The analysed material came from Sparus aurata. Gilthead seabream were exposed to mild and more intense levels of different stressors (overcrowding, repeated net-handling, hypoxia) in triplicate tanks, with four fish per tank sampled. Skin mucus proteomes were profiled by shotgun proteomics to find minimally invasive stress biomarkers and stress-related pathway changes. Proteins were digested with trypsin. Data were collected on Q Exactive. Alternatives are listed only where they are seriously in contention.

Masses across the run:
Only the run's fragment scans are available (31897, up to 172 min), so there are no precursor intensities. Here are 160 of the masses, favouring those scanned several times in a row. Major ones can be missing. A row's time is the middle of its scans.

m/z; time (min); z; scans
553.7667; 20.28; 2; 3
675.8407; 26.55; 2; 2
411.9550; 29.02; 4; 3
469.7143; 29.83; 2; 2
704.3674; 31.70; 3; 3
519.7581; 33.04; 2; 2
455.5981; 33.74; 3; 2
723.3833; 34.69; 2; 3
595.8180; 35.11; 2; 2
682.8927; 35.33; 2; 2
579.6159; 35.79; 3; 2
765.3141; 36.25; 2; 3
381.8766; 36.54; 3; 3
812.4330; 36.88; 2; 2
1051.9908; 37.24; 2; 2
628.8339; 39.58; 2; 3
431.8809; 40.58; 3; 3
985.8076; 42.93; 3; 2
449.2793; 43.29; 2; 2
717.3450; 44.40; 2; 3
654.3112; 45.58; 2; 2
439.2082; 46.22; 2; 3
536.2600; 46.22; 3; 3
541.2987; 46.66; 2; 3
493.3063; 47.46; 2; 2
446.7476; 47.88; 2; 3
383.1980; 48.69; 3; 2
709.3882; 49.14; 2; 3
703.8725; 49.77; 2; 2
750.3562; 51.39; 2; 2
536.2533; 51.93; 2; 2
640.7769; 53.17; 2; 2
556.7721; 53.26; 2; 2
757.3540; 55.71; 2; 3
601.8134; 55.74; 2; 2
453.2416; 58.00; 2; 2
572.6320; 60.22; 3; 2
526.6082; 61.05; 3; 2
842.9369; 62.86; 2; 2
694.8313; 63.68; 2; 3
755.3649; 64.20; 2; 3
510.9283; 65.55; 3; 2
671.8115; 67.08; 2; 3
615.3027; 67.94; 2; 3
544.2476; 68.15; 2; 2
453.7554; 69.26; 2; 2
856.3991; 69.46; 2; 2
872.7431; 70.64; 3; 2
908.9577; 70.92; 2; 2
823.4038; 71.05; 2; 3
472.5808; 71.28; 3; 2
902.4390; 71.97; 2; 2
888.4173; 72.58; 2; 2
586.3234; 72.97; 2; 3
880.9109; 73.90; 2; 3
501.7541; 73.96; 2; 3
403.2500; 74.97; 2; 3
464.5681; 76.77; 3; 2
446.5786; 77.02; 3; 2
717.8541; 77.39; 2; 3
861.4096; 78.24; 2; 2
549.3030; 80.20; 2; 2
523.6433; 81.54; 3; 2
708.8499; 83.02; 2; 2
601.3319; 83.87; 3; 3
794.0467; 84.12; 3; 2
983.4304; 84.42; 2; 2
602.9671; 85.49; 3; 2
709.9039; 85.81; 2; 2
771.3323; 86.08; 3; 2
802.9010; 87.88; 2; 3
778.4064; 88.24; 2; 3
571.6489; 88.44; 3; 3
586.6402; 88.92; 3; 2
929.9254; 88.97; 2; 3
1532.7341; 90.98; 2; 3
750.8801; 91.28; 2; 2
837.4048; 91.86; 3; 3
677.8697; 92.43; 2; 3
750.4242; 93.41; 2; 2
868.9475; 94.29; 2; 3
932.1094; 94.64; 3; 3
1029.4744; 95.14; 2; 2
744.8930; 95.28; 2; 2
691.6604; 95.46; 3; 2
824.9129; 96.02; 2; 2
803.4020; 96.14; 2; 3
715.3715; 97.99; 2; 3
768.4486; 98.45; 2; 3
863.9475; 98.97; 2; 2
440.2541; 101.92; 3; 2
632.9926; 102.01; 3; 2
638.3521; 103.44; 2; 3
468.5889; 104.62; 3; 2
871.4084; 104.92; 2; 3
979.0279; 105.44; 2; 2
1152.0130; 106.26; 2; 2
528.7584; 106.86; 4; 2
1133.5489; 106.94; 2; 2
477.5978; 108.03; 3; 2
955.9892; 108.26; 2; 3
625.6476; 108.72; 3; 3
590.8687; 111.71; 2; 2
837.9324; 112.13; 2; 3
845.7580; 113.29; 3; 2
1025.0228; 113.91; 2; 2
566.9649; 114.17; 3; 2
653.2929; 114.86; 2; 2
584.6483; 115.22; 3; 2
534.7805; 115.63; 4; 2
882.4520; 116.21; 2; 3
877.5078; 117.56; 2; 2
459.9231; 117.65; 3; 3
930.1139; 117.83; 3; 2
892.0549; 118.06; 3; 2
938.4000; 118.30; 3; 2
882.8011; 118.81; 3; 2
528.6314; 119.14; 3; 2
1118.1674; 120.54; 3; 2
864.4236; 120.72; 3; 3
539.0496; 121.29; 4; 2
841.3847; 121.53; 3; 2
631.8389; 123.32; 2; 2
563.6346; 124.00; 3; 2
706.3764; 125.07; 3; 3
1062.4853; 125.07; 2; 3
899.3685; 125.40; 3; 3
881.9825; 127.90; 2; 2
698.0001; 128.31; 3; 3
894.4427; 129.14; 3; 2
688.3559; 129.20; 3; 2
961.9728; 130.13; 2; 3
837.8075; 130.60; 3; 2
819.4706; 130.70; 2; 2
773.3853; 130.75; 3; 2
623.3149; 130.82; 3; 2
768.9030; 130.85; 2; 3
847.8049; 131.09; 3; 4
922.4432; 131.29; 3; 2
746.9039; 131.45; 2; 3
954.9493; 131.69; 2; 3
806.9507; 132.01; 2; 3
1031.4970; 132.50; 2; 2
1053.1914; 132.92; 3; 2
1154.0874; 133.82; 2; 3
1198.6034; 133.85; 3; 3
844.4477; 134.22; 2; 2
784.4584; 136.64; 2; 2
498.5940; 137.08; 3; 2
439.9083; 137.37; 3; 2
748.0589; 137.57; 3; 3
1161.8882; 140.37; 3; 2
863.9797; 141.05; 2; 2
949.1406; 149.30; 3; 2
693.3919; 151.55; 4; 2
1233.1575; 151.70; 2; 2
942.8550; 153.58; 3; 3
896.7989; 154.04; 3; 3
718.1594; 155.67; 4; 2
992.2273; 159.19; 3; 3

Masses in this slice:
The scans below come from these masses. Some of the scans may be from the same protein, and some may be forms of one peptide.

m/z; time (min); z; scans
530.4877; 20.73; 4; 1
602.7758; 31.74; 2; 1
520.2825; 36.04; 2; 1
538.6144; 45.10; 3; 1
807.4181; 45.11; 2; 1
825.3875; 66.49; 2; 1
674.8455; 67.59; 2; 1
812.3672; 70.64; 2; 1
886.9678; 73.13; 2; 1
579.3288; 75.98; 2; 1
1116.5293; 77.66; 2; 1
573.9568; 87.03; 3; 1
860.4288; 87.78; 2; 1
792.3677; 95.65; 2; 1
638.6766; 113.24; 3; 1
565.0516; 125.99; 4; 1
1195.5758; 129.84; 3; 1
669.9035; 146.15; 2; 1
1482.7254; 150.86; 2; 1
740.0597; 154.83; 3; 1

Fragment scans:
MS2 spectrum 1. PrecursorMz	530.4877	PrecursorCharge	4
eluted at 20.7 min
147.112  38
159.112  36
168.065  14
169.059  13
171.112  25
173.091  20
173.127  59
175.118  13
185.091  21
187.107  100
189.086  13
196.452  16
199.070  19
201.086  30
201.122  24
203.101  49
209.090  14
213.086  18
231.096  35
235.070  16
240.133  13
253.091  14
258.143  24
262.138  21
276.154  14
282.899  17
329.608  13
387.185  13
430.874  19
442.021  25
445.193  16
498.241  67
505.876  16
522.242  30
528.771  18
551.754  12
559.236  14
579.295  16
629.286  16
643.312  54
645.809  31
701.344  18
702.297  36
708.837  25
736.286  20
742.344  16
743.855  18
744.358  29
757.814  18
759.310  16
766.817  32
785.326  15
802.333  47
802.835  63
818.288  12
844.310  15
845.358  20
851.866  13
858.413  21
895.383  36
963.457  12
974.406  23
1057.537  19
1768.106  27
Peak identities: 147.112 (y1), 276.154 (y2), 203.101 (y3^2+), 629.286 (y5), 845.358 (y7), 974.406 (y8), 551.754 (y9^2+), 702.297 (y12^2+), 766.817 (y13^2+), 802.333 (y14^2+), 851.866 (y15^2+), 895.383 (y16^2+), 201.122 (b2), 258.143 (y2-H2O), 387.185 (y3-H2O), 757.814 (y13-H2O^2+), 173.127 (a2), 802.835 (y14^2+ iso1)
Leading candidate: VTESVAEGEDKETDSHEEK - near certain
Source protein: Formin binding protein 4 (FNBP4, A0A671TXS0)

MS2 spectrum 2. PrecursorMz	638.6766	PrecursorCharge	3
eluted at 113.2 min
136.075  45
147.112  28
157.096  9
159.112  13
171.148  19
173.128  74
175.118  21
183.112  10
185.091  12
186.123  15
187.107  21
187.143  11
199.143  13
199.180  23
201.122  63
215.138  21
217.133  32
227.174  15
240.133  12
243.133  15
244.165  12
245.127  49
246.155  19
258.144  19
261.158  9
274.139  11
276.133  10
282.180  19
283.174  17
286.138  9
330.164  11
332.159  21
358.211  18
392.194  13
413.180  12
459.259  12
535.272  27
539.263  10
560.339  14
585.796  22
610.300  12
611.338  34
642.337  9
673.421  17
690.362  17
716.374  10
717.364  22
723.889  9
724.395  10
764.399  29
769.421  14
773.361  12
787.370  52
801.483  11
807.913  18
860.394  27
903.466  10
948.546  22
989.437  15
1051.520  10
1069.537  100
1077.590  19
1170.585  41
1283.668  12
Peak identities: 175.118 (y1), 246.155 (y2), 787.370 (y6), 1069.537 (y9), 535.272 (y9^2+), 1170.585 (y10), 585.796 (y10^2+), 1283.668 (y11), 642.337 (y11^2+), 764.399 (y13^2+), 807.913 (y14^2+), 201.122 (b2), 1051.520 (y9-H2O), 183.112 (b2-H2O), 282.180 (b3-H2O), 173.128 (a2), 274.139 (internal SVS), 283.174 (internal PGK), 332.159 (internal SPF), 358.211 (internal PFI), 413.180 (internal PWE), 459.259 (internal PFIT)
Leading candidate: LSVSPFITPGKPWEEAR - near certain
Source protein: Rho GTPase-activating protein 35 (ARHGAP35, A0A671W3B9)

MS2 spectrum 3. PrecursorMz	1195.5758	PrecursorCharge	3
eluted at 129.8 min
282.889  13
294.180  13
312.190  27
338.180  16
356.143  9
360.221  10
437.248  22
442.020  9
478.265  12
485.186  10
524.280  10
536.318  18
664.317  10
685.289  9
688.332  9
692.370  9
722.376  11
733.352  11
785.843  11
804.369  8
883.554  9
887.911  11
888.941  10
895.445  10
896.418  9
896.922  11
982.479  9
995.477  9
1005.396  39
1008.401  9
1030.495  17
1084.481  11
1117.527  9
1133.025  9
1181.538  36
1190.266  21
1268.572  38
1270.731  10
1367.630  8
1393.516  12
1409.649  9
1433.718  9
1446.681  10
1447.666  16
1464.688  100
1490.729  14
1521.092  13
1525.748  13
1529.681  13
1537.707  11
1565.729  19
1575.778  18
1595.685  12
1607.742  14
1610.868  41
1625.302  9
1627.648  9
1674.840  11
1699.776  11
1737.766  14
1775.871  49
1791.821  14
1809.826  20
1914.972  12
Peak identities: 896.418 (y8), 1084.481 (y10), 1181.538 (y11), 1268.572 (y12), 1367.630 (y13), 1464.688 (y14), 1565.729 (y15), 1775.871 (y17), 524.280 (b5), 1030.495 (b9), 1117.527 (b10), 1607.742 (b15), 804.369 (b15^2+), 1809.826 (b17), 1446.681 (y14-H2O), 1447.666 (y14-NH3), 1791.821 (b17-H2O), 294.180 (internal TPL-H2O), 312.190 (internal TPL)
Leading candidate: VVSTHPDFFSFGSQATTPLTPVSPTSAENNSAYK - very likely
Source protein: Trafficking protein particle complex subunit 8 (TRAPPC8, A0A671Y476)

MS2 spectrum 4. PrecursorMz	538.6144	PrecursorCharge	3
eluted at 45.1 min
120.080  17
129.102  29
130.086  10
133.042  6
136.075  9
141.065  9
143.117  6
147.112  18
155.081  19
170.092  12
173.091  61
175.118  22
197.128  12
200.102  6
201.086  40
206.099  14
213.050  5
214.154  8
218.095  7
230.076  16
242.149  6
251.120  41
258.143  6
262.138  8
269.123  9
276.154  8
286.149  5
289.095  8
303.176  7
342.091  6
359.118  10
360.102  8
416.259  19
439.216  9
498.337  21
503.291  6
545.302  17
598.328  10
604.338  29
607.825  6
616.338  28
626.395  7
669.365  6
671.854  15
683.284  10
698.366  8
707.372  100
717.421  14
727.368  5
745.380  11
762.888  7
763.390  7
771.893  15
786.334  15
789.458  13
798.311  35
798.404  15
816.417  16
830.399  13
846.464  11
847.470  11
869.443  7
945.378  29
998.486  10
Peak identities: 175.118 (y1), 303.176 (y2), 416.259 (y3), 545.302 (y4), 616.338 (y5), 745.380 (y6), 816.417 (y7), 607.825 (y10^2+), 671.854 (y11^2+), 707.372 (y12^2+), 771.893 (y13^2+), 201.086 (b2), 669.365 (b6), 798.404 (b7), 869.443 (b8), 998.486 (b9), 286.149 (y2-NH3), 598.328 (y5-H2O), 727.368 (y6-H2O), 698.366 (y12-H2O^2+), 762.888 (y13-H2O^2+), 173.091 (a2), 200.102 (internal AQ), 214.154 (internal LQ-CO), 242.149 (internal LQ), 763.390 (y13-H2O^2+ iso1)
Leading candidate: AEAQRIEAEAELQR - near certain
Source protein: Major vault protein (MVP, A0A671WGR6)
Probable co-eluting peptide: MFDEDYEK (2+, m/z 538.72): 147.112 (y1), 276.154 (y2), 439.216 (y3), 683.284 (y5), 798.311 (y6), 945.378 (y7)

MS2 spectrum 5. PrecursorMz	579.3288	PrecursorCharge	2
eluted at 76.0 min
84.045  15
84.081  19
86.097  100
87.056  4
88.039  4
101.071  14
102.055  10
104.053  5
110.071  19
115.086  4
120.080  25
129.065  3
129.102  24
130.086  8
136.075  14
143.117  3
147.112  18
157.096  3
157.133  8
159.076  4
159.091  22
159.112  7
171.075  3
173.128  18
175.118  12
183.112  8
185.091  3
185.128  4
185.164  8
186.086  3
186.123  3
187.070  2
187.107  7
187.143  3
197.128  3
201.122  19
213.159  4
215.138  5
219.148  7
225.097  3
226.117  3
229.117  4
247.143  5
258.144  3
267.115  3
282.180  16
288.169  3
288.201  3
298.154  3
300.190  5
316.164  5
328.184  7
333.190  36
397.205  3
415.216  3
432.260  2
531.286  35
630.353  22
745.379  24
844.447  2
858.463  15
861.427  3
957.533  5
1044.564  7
Peak identities: 175.118 (y1), 531.286 (y5), 630.353 (y6), 745.379 (y7), 858.463 (y8), 957.533 (y9), 1044.564 (y10), 201.122 (b2), 300.190 (b3), 183.112 (b2-H2O), 282.180 (b3-H2O), 173.128 (a2), 157.096 (internal PS-CO), 159.076 (internal SA), 159.112 (internal SV-CO), 185.091 (internal PS), 185.164 (internal VL-CO), 187.107 (internal SV), 197.128 (internal VP), 213.159 (internal VL), 229.117 (internal LD), 328.184 (internal VLD), 415.216 (internal SVLD), 86.097 (imm(L/I)), 88.039 (imm(D))
Leading candidate: ISVLDVPSATR - near certain
Source protein: a variant or close relative of Globoside alpha-1,3-N-acetylgalactosaminyltransferase 1-like (LOC115580400, A0A671YBV5)

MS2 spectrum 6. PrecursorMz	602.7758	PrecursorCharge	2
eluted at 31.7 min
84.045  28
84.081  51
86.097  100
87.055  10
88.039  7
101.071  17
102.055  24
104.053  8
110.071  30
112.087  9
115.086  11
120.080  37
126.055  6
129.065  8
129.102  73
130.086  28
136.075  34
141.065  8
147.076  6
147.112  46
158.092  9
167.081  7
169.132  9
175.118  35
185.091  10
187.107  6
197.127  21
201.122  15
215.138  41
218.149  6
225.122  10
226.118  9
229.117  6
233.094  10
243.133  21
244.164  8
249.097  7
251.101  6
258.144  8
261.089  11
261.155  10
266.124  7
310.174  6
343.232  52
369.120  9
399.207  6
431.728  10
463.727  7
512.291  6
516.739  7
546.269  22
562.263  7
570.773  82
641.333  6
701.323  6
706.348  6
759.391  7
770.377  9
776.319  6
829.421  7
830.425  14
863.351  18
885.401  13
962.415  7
Peak identities: 147.112 (y1), 218.149 (y2), 546.269 (y5), 776.319 (y7), 863.351 (y8), 962.415 (y9), 243.133 (b2), 129.102 (y1-H2O), 130.086 (y1-NH3), 201.122 (y2-NH3), 225.122 (b2-H2O), 102.055 (a1), 215.138 (a2), 84.045 (imm(E-H2O)), 84.081 (imm(K-NH3)), 86.097 (imm(L/I)), 88.039 (imm(D))
Leading candidate: ELVSDDPC(+57.02)AAK - very likely
Source protein: Integrator complex subunit 10 (INTS10, A0A671X4J5)

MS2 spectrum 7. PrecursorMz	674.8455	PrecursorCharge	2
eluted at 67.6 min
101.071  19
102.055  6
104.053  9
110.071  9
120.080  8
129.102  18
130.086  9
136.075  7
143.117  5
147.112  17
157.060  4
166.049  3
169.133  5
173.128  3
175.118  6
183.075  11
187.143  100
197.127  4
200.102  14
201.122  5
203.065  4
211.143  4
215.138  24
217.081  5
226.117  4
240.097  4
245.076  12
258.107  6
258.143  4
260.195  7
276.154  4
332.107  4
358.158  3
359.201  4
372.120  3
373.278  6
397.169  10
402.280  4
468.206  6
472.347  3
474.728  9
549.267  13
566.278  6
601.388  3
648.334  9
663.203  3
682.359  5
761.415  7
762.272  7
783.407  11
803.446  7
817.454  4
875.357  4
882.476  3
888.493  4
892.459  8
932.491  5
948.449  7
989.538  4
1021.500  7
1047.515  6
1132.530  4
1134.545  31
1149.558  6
Peak identities: 147.112 (y1), 260.195 (y2), 373.278 (y3), 472.347 (y4), 601.388 (y5), 803.446 (y7), 932.491 (y8), 1047.515 (y9), 1134.545 (y10), 215.138 (b2), 129.102 (y1-H2O), 130.086 (y1-NH3), 197.127 (b2-H2O), 187.143 (a2), 332.107 (internal SDE), 102.055 (imm(E))
Leading candidate: TLSDESDEVILK - near certain
Source protein: Protein VAC14 homolog (VAC14, A0A671XQQ6)

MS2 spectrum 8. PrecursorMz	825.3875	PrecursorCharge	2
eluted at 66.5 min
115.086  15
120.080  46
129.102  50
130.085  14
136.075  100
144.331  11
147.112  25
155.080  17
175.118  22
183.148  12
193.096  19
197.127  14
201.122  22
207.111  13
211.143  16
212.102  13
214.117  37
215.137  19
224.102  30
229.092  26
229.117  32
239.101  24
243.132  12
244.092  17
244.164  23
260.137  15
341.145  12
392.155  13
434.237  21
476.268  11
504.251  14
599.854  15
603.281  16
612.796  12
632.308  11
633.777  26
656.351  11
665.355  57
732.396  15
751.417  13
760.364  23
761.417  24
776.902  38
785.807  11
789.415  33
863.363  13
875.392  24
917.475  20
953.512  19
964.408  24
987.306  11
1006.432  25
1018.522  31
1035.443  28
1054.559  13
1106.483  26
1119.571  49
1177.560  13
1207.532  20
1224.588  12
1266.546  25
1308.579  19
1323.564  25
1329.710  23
Peak identities: 175.118 (y1), 504.251 (y5), 632.308 (y6), 760.364 (y7), 875.392 (y8), 1006.432 (y9), 1266.546 (y11), 633.777 (y11^2+), 1323.564 (y12), 214.117 (b2), 136.075 (imm(Y))
Leading candidate: VNLGPYMDQQGGTNR - near certain
Source protein: Rho GTPase-activating protein 35 (ARHGAP35, A0A671W3B9)

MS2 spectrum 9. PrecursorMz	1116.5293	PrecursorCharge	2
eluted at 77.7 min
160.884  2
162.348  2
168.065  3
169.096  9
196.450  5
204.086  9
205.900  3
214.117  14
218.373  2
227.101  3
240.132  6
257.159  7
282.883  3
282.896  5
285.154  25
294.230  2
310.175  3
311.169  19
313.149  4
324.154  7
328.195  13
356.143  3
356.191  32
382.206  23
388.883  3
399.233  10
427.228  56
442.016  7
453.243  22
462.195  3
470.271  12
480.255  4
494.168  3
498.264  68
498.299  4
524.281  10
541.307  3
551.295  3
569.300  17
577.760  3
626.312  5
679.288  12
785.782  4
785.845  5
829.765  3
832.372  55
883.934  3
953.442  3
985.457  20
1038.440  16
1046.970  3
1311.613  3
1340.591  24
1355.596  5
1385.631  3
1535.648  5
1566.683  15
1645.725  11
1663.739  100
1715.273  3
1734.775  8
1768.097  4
Peak identities: 310.175 (y2), 626.312 (y5), 985.457 (y8), 1340.591 (y11), 1566.683 (y13), 1663.739 (y14), 832.372 (y14^2+), 1734.775 (y15), 214.117 (b3), 285.154 (b4), 356.191 (b5), 427.228 (b6), 498.264 (b7), 569.300 (b8), 1645.725 (y14-H2O), 480.255 (b7-H2O), 551.295 (b8-H2O), 257.159 (a4), 328.195 (a5), 399.233 (a6), 470.271 (a7), 541.307 (a8), 169.096 (internal AP), 227.101 (internal PE), 240.132 (internal AAP), 311.169 (internal AAAP), 324.154 (internal PPE), 356.143 (internal EPE), 679.288 (internal PPEPEE)
Leading candidate: AAAAAAAAPPEPEEPFDNTTYK - near certain
Source protein: NADH:ubiquinone oxidoreductase subunit V3 (LOC115587989, A0A671TPW3)

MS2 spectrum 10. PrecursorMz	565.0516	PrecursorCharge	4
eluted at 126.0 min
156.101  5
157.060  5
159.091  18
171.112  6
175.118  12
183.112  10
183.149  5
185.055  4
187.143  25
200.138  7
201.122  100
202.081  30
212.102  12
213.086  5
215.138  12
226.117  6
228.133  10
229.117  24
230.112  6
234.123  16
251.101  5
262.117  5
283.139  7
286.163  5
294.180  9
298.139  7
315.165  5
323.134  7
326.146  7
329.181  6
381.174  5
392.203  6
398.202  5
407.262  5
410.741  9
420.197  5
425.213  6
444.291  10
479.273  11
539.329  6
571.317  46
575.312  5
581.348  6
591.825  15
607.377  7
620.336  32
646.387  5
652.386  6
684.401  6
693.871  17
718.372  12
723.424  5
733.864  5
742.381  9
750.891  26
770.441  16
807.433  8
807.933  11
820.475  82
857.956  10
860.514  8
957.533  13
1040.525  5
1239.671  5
Peak identities: 175.118 (y1), 444.291 (y4), 581.348 (y5), 652.386 (y6), 723.424 (y7), 820.475 (y8), 410.741 (y8^2+), 957.533 (y9), 479.273 (y9^2+), 591.825 (y11^2+), 1239.671 (y12), 620.336 (y12^2+), 693.871 (y13^2+), 750.891 (y14^2+), 807.433 (y15^2+), 857.956 (y16^2+), 229.117 (b2), 742.381 (y14-NH3^2+), 298.139 (b3-H2O), 201.122 (a2), 187.143 (internal LT-CO), 200.138 (internal NL-CO), 202.081 (internal SN), 215.138 (internal LT), 226.117 (internal PQ), 228.133 (internal NL), 234.123 (internal NF-CO), 262.117 (internal NF), 283.139 (internal GPQ), 315.165 (internal LSN), 329.181 (internal NLT), 420.197 (internal GPQH), 807.933 (y15^2+ iso1)
Leading candidate: DLSNLTINFGPQHPAAHGVLR - near certain
Source protein: NADH dehydrogenase [ubiquinone] iron-sulfur protein 2, mitochondrial (NDUFS2, A0A671UI36)

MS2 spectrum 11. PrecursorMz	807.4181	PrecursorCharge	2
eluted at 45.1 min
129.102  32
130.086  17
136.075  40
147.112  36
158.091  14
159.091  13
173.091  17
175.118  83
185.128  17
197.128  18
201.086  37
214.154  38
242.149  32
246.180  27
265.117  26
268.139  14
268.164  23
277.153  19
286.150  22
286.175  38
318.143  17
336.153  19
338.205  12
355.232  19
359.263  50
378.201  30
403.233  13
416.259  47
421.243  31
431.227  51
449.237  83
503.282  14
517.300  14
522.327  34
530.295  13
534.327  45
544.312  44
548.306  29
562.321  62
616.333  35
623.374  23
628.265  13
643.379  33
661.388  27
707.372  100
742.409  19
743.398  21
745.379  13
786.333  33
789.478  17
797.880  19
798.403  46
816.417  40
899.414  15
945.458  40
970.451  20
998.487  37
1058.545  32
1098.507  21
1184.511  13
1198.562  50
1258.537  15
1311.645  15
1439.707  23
Same neutral mass as scan 4, in a different charge state and at about the same time. Shared peaks include that scan's b7, b9, y1, y3, y5, y6, y7 and y12^2+.
Peak identities: 175.118 (y1), 416.259 (y3), 616.333 (y5), 745.379 (y6), 816.417 (y7), 945.458 (y8), 1058.545 (y9), 707.372 (y12^2+), 201.086 (b2), 798.403 (b7), 998.487 (b9), 1198.562 (b11), 1311.645 (b12), 1439.707 (b13), 158.091 (y1-NH3), 286.150 (y2-NH3), 173.091 (a2)
Leading candidate: AEAQRIEAEAELQR - near certain
Source protein: Major vault protein (MVP, A0A671WGR6)

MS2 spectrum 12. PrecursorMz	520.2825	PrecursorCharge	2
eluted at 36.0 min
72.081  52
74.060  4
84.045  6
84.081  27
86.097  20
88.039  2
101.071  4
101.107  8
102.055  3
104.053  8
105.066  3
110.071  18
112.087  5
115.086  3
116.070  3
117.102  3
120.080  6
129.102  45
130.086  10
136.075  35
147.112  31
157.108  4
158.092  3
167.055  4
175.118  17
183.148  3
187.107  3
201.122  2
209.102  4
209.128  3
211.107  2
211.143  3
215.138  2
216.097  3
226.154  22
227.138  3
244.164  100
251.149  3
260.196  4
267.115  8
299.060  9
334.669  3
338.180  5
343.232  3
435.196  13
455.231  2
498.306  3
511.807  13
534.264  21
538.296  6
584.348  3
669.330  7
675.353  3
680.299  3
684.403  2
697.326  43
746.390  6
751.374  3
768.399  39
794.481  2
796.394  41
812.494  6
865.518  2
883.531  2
Peak identities: 147.112 (y1), 244.164 (y2), 343.232 (y3), 435.196 (b3), 534.264 (b4), 697.326 (b5), 796.394 (b6), 129.102 (y1-H2O), 130.086 (y1-NH3), 226.154 (y2-H2O), 227.138 (y2-NH3), 680.299 (b5-NH3), 669.330 (a5), 768.399 (a6), 72.081 (imm(V)), 84.081 (imm(K-NH3)), 88.039 (imm(D)), 101.107 (imm(K)), 112.087 (imm(R-NH3)), 136.075 (imm(Y))
Leading candidate: RYDVYVPK - near certain
Source protein: Thyroxine-binding globulin (LOC115581111, A0A671VW10)

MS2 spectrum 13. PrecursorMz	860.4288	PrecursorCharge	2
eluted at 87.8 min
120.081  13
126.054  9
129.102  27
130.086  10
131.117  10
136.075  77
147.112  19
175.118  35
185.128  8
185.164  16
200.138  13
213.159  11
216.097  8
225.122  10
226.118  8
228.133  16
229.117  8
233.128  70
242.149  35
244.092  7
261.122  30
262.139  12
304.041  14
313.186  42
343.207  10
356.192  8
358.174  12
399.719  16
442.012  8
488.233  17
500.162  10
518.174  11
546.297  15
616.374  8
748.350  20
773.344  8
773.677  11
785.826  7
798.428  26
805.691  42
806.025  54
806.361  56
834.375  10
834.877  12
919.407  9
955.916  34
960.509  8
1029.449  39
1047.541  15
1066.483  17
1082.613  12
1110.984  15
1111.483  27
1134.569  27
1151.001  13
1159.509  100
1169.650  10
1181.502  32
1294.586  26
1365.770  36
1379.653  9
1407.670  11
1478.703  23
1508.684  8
Peak identities: 175.118 (y1), 546.297 (y5), 919.407 (y8), 1066.483 (y9), 1181.502 (y10), 1294.586 (y11), 1407.670 (y12), 1478.703 (y13), 242.149 (b2), 313.186 (b3), 773.344 (y7-NH3), 225.122 (b2-NH3), 244.092 (internal GGE), 120.081 (imm(F))
Leading candidate: LQALLDFEEDGGEKR - near certain
Source protein: Major vault protein (MVP, A0A671WGR6)
Probable co-eluting peptide: NIQPVSPIVTVTPAER (2+, m/z 860.98): 228.133 (b2), 356.192 (b3), 1082.613 (y10), 1169.650 (y11), 1365.770 (y13)

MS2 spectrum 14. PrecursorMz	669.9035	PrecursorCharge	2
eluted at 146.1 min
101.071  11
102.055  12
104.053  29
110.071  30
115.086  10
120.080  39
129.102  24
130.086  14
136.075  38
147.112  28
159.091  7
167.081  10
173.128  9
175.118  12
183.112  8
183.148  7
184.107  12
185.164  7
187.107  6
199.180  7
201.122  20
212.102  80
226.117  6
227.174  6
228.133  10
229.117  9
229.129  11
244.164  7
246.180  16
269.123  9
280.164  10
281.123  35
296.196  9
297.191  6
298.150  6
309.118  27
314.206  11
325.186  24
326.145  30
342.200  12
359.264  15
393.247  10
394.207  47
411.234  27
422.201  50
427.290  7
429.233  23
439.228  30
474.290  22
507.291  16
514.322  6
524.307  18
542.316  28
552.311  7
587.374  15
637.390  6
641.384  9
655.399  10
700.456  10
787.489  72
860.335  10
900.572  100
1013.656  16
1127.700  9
Peak identities: 147.112 (y1), 246.180 (y2), 359.264 (y3), 474.290 (y4), 587.374 (y5), 700.456 (y6), 787.489 (y7), 900.572 (y8), 1013.656 (y9), 1127.700 (y10), 641.384 (y12^2+), 212.102 (b3), 326.145 (b4), 439.228 (b5), 552.311 (b6), 129.102 (y1-H2O), 130.086 (y1-NH3), 309.118 (b4-NH3), 422.201 (b5-NH3), 184.107 (a3), 298.150 (a4), 411.234 (a5), 173.128 (internal IS-CO), 183.112 (internal IS-H2O), 199.180 (internal II-CO), 201.122 (internal IS), 227.174 (internal II), 228.133 (internal NI), 229.117 (internal LD), 269.123 (internal GPN), 296.196 (internal IIS-H2O), 314.206 (internal IIS), 325.186 (internal PNI), 342.200 (internal LLD), 427.290 (internal IISL), 429.233 (internal SLLD)
Leading candidate: GGPNIISLLDIVK - likely; alternatively GGPNIISLIDIVK - long shot
I/L variants: identical fragment masses.
Source protein: non-specific serine/threonine protein kinase (LOC115567553, A0A671TXX3)

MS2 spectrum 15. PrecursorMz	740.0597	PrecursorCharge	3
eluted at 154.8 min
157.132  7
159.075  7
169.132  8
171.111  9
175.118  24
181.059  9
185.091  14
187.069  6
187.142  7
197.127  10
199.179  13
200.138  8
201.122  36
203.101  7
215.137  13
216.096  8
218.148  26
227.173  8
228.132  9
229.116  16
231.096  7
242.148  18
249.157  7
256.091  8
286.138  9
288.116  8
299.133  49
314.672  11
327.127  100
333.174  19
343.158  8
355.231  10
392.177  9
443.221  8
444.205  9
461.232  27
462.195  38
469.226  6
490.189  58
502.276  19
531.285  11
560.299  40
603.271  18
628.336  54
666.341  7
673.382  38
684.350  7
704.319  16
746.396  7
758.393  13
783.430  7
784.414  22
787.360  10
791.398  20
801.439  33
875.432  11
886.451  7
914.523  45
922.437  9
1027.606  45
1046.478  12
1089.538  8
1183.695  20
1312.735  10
Peak identities: 218.148 (y2), 333.174 (y3), 461.232 (y4), 560.299 (y5), 673.382 (y6), 801.439 (y7), 914.523 (y8), 1027.606 (y9), 1183.695 (y11), 1312.735 (y12), 256.091 (b3), 327.127 (b4), 490.189 (b5), 603.271 (b6), 704.319 (b7), 200.138 (y2-H2O), 201.122 (y2-NH3), 443.221 (y4-H2O), 444.205 (y4-NH3), 783.430 (y7-H2O), 784.414 (y7-NH3), 181.059 (b2-H2O), 787.360 (b8-H2O), 299.133 (a4), 462.195 (a5), 159.075 (internal EG-CO), 185.091 (internal TT-H2O), 187.069 (internal EG), 187.142 (internal LT-CO), 197.127 (internal LT-H2O), 199.179 (internal LL-CO), 203.101 (internal TT), 215.137 (internal LT), 216.096 (internal SGA), 227.173 (internal LL), 228.132 (internal VQ), 231.096 (internal TE), 242.148 (internal LQ), 286.138 (internal EGV), 288.116 (internal TEG), 343.158 (internal VQD), 355.231 (internal LLQ)
Leading candidate: (-17.03)-QSGAYLTTTEGVLLQLVQDAK - near certain
Source protein: Isochorismatase domain containing 2 (ISOC2, A0A671WEM9)
Probable co-eluting peptide: DLYANTVLSGGTTMYPGIADR (3+, m/z 739.03): 175.118 (y1), 229.116 (b2), 392.177 (b3), 531.285 (y5), 628.336 (y6), 791.398 (y7), 922.437 (y8)

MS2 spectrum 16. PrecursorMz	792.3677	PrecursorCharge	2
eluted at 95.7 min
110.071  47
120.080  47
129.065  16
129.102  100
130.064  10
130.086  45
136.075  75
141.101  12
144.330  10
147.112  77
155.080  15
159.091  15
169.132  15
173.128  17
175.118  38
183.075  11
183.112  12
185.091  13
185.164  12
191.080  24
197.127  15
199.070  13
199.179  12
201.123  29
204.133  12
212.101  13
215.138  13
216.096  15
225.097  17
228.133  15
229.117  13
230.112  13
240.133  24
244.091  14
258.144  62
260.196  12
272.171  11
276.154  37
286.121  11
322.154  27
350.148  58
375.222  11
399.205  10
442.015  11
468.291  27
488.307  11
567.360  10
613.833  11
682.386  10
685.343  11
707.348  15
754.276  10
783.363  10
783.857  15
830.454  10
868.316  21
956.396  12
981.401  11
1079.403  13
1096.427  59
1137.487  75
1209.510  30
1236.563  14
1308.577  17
Peak identities: 147.112 (y1), 276.154 (y2), 375.222 (y3), 488.307 (y4), 830.454 (y7), 754.276 (b6), 868.316 (b7), 981.401 (b8), 1096.427 (b9), 1209.510 (b10), 1308.577 (b11), 129.102 (y1-H2O), 130.086 (y1-NH3), 258.144 (y2-H2O), 1079.403 (b9-NH3), 783.363 (precursor-H2O^2+), 783.857 (precursor-NH3^2+), 110.071 (imm(H)), 120.080 (imm(F))
Leading candidate: (-17.03)-QFDQDHNLDLVEK - near certain
Source protein: Rho GTPase-activating protein 35 (ARHGAP35, A0A671W3B9)

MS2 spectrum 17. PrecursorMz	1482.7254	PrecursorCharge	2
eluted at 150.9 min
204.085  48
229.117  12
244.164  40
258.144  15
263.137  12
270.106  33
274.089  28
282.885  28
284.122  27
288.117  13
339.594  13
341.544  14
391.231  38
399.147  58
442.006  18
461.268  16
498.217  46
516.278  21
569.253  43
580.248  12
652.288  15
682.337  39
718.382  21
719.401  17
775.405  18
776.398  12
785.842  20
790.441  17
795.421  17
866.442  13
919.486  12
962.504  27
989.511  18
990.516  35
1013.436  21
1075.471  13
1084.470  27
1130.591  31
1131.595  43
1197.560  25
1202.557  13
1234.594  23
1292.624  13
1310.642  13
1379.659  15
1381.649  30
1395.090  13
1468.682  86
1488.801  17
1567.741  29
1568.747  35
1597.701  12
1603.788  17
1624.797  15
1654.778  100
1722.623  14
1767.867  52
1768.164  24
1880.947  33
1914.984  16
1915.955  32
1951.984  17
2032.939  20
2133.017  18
Peak identities: 244.164 (y2), 391.231 (y3), 719.401 (y6), 790.441 (y7), 919.486 (y8), 990.516 (y9), 1234.594 (y11), 1381.649 (y12), 1468.682 (y13), 1567.741 (y14), 1654.778 (y15), 1767.867 (y16), 1880.947 (y17), 1951.984 (y18), 288.117 (b3), 1013.436 (b10), 1084.470 (b11), 1197.560 (b12), 1310.642 (b13), 270.106 (b3-H2O), 498.217 (b5-H2O), 652.288 (b7-H2O), 1292.624 (b13-H2O), 1379.659 (b14-H2O), 229.117 (internal LD), 284.122 (internal PGE), 399.147 (internal DPGE), 569.253 (internal PGEDVA), 1568.747 (y14 iso1)
Leading candidate: DTALDPGEDVALLSVSFEDAEATQVFPK - near certain
Source protein: BRISC and BRCA1-A complex member 2 (BABAM2, A0A671TR96)

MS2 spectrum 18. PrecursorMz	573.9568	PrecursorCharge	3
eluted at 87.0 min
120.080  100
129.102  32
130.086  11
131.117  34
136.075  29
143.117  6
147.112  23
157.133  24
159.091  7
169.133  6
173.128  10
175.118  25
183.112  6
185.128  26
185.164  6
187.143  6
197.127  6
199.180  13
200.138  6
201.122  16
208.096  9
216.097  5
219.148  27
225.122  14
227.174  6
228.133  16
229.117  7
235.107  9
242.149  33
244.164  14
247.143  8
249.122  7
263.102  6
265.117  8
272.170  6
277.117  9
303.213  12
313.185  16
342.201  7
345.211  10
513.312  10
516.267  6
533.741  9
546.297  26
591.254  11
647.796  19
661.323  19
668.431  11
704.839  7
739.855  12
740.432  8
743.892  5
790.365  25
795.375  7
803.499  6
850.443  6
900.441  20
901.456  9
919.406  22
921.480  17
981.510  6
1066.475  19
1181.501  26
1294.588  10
Same neutral mass as scan 13, in a different charge state. Shared peaks include that scan's b2, b3, y1, y5, y8, y9, y10 and y11.
Peak identities: 175.118 (y1), 303.213 (y2), 546.297 (y5), 661.323 (y6), 790.365 (y7), 919.406 (y8), 1066.475 (y9), 533.741 (y9^2+), 1181.501 (y10), 591.254 (y10^2+), 1294.588 (y11), 647.796 (y11^2+), 739.855 (y13^2+), 242.149 (b2), 313.185 (b3), 795.375 (y14-NH3^2+), 225.122 (b2-NH3), 157.133 (internal AL-CO), 185.128 (internal AL), 199.180 (internal LL-CO), 201.122 (internal LD-CO), 227.174 (internal LL), 229.117 (internal LD), 235.107 (internal DF-CO), 249.122 (internal FE-CO), 263.102 (internal DF), 277.117 (internal FE), 342.201 (internal LLD), 120.080 (imm(F))
Leading candidate: LQALLDFEEDGGEKR - near certain
Source protein: Major vault protein (MVP, A0A671WGR6)

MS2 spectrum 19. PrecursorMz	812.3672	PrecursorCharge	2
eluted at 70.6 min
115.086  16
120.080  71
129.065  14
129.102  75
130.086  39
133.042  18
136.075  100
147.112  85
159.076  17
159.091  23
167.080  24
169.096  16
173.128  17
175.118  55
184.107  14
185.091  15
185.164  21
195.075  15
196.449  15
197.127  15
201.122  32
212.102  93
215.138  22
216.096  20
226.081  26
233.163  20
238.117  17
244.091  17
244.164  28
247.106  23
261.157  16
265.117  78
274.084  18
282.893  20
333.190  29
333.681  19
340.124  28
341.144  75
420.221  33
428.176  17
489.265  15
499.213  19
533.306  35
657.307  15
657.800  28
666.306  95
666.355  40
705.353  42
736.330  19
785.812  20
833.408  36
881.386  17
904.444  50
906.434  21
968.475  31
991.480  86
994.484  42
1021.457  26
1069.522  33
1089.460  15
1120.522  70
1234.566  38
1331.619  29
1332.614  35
Peak identities: 147.112 (y1), 333.190 (y2), 420.221 (y3), 533.306 (y4), 705.353 (y6), 833.408 (y7), 904.444 (y8), 991.480 (y9), 1120.522 (y10), 1234.566 (y11), 1331.619 (y12), 666.306 (y12^2+), 129.102 (y1-H2O), 130.086 (y1-NH3), 657.307 (y12-H2O^2+), 657.800 (y12-NH3^2+), 265.117 (a2), 159.076 (internal SA), 173.128 (internal LS-CO), 184.107 (internal PN-CO), 201.122 (internal LS), 212.102 (internal PN), 216.096 (internal NE-CO), 226.081 (internal NE-H2O), 244.091 (internal NE), 341.144 (internal PNE), 428.176 (internal PNES), 499.213 (internal PNESA), 136.075 (imm(Y)), 159.091 (imm(W)), 1332.614 (y12 iso1)
Leading candidate: EYPNESAQGDLSWK - near certain
Source protein: Probable cytosolic iron-sulfur protein assembly protein CIAO1 (CIAO1, A0A671XZ00)

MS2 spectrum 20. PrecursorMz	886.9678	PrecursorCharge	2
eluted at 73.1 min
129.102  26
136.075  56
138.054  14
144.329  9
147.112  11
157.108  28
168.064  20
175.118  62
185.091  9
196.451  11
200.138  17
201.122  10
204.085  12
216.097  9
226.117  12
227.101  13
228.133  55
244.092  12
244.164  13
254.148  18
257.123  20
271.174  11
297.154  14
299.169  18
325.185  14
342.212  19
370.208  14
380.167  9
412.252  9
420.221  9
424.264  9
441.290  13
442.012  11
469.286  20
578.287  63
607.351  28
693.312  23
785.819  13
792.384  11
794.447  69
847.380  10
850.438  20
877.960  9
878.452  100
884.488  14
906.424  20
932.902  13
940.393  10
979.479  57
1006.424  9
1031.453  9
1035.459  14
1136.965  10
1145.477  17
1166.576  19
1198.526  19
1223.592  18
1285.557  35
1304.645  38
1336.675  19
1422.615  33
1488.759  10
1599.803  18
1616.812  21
Peak identities: 175.118 (y1), 607.351 (y5), 850.438 (y7), 979.479 (y8), 1304.645 (y11), 1488.759 (y13), 1616.812 (y14), 469.286 (b4), 794.447 (b7), 1166.576 (b10), 1223.592 (b11), 1336.675 (b12), 157.108 (y1-H2O), 420.221 (y3-NH3), 1599.803 (y14-NH3), 441.290 (a4), 877.960 (precursor-H2O^2+), 878.452 (precursor-NH3^2+), 216.097 (internal EN-CO), 244.092 (internal EN), 136.075 (imm(Y))
Leading candidate: RQAIPLDENEGIYVR - near certain
Source protein: Major vault protein (MVP, A0A671WGR6)

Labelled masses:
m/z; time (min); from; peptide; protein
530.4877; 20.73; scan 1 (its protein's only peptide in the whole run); VTESVAEGEDKETDSHEEK; FNBP4 (rests on one peptide)
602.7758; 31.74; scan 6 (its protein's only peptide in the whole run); ELVSDDPC(+57.02)AAK; INTS10 (rests on one peptide)
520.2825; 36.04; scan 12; RYDVYVPK; Thyroxine-binding globulin (A0A671VW10)
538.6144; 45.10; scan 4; AEAQRIEAEAELQR; MVP
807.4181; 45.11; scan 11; AEAQRIEAEAELQR; MVP
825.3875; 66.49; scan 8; VNLGPYMDQQGGTNR; ARHGAP35
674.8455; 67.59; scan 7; TLSDESDEVILK; VAC14
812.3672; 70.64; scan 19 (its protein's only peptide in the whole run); EYPNESAQGDLSWK; CIAO1 (rests on one peptide)
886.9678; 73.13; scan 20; RQAIPLDENEGIYVR; MVP
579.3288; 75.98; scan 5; ISVLDVPSATR; a variant or close relative of Globoside alpha-1,3-N-acetylgalactosaminyltransferase 1-like (A0A671YBV5)
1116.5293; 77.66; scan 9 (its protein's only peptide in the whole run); AAAAAAAAPPEPEEPFDNTTYK; NADH:ubiquinone oxidoreductase subunit V3 (A0A671TPW3) (rests on one peptide)
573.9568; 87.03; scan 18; LQALLDFEEDGGEKR; MVP
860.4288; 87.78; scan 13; LQALLDFEEDGGEKR; MVP
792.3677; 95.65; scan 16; (-17.03)-QFDQDHNLDLVEK; ARHGAP35
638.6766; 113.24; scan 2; LSVSPFITPGKPWEEAR; ARHGAP35
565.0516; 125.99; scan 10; DLSNLTINFGPQHPAAHGVLR; NDUFS2
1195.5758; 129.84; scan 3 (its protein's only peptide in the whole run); VVSTHPDFFSFGSQATTPLTPVSPTSAENNSAYK; TRAPPC8 (rests on one peptide)
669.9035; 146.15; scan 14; GGPNIISLLDIVK (I or L uncertain); non-specific serine/threonine protein kinase (A0A671TXX3)
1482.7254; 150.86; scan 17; DTALDPGEDVALLSVSFEDAEATQVFPK; BABAM2
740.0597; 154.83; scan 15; (-17.03)-QSGAYLTTTEGVLLQLVQDAK; ISOC2

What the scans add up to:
- Scans 2, 8 and 16: 3 peptides of Rho GTPase-activating protein 35 (ARHGAP35, A0A671W3B9). These scans cover residues 440-456, 1071-1085 and 1316-1328 of its 1566 residues.
- Scans 4, 11, 13, 18 and 20: 3 peptides of Major vault protein (MVP, A0A671WGR6). These scans cover residues 136-150, 411-425 and 769-782 of its 882 residues.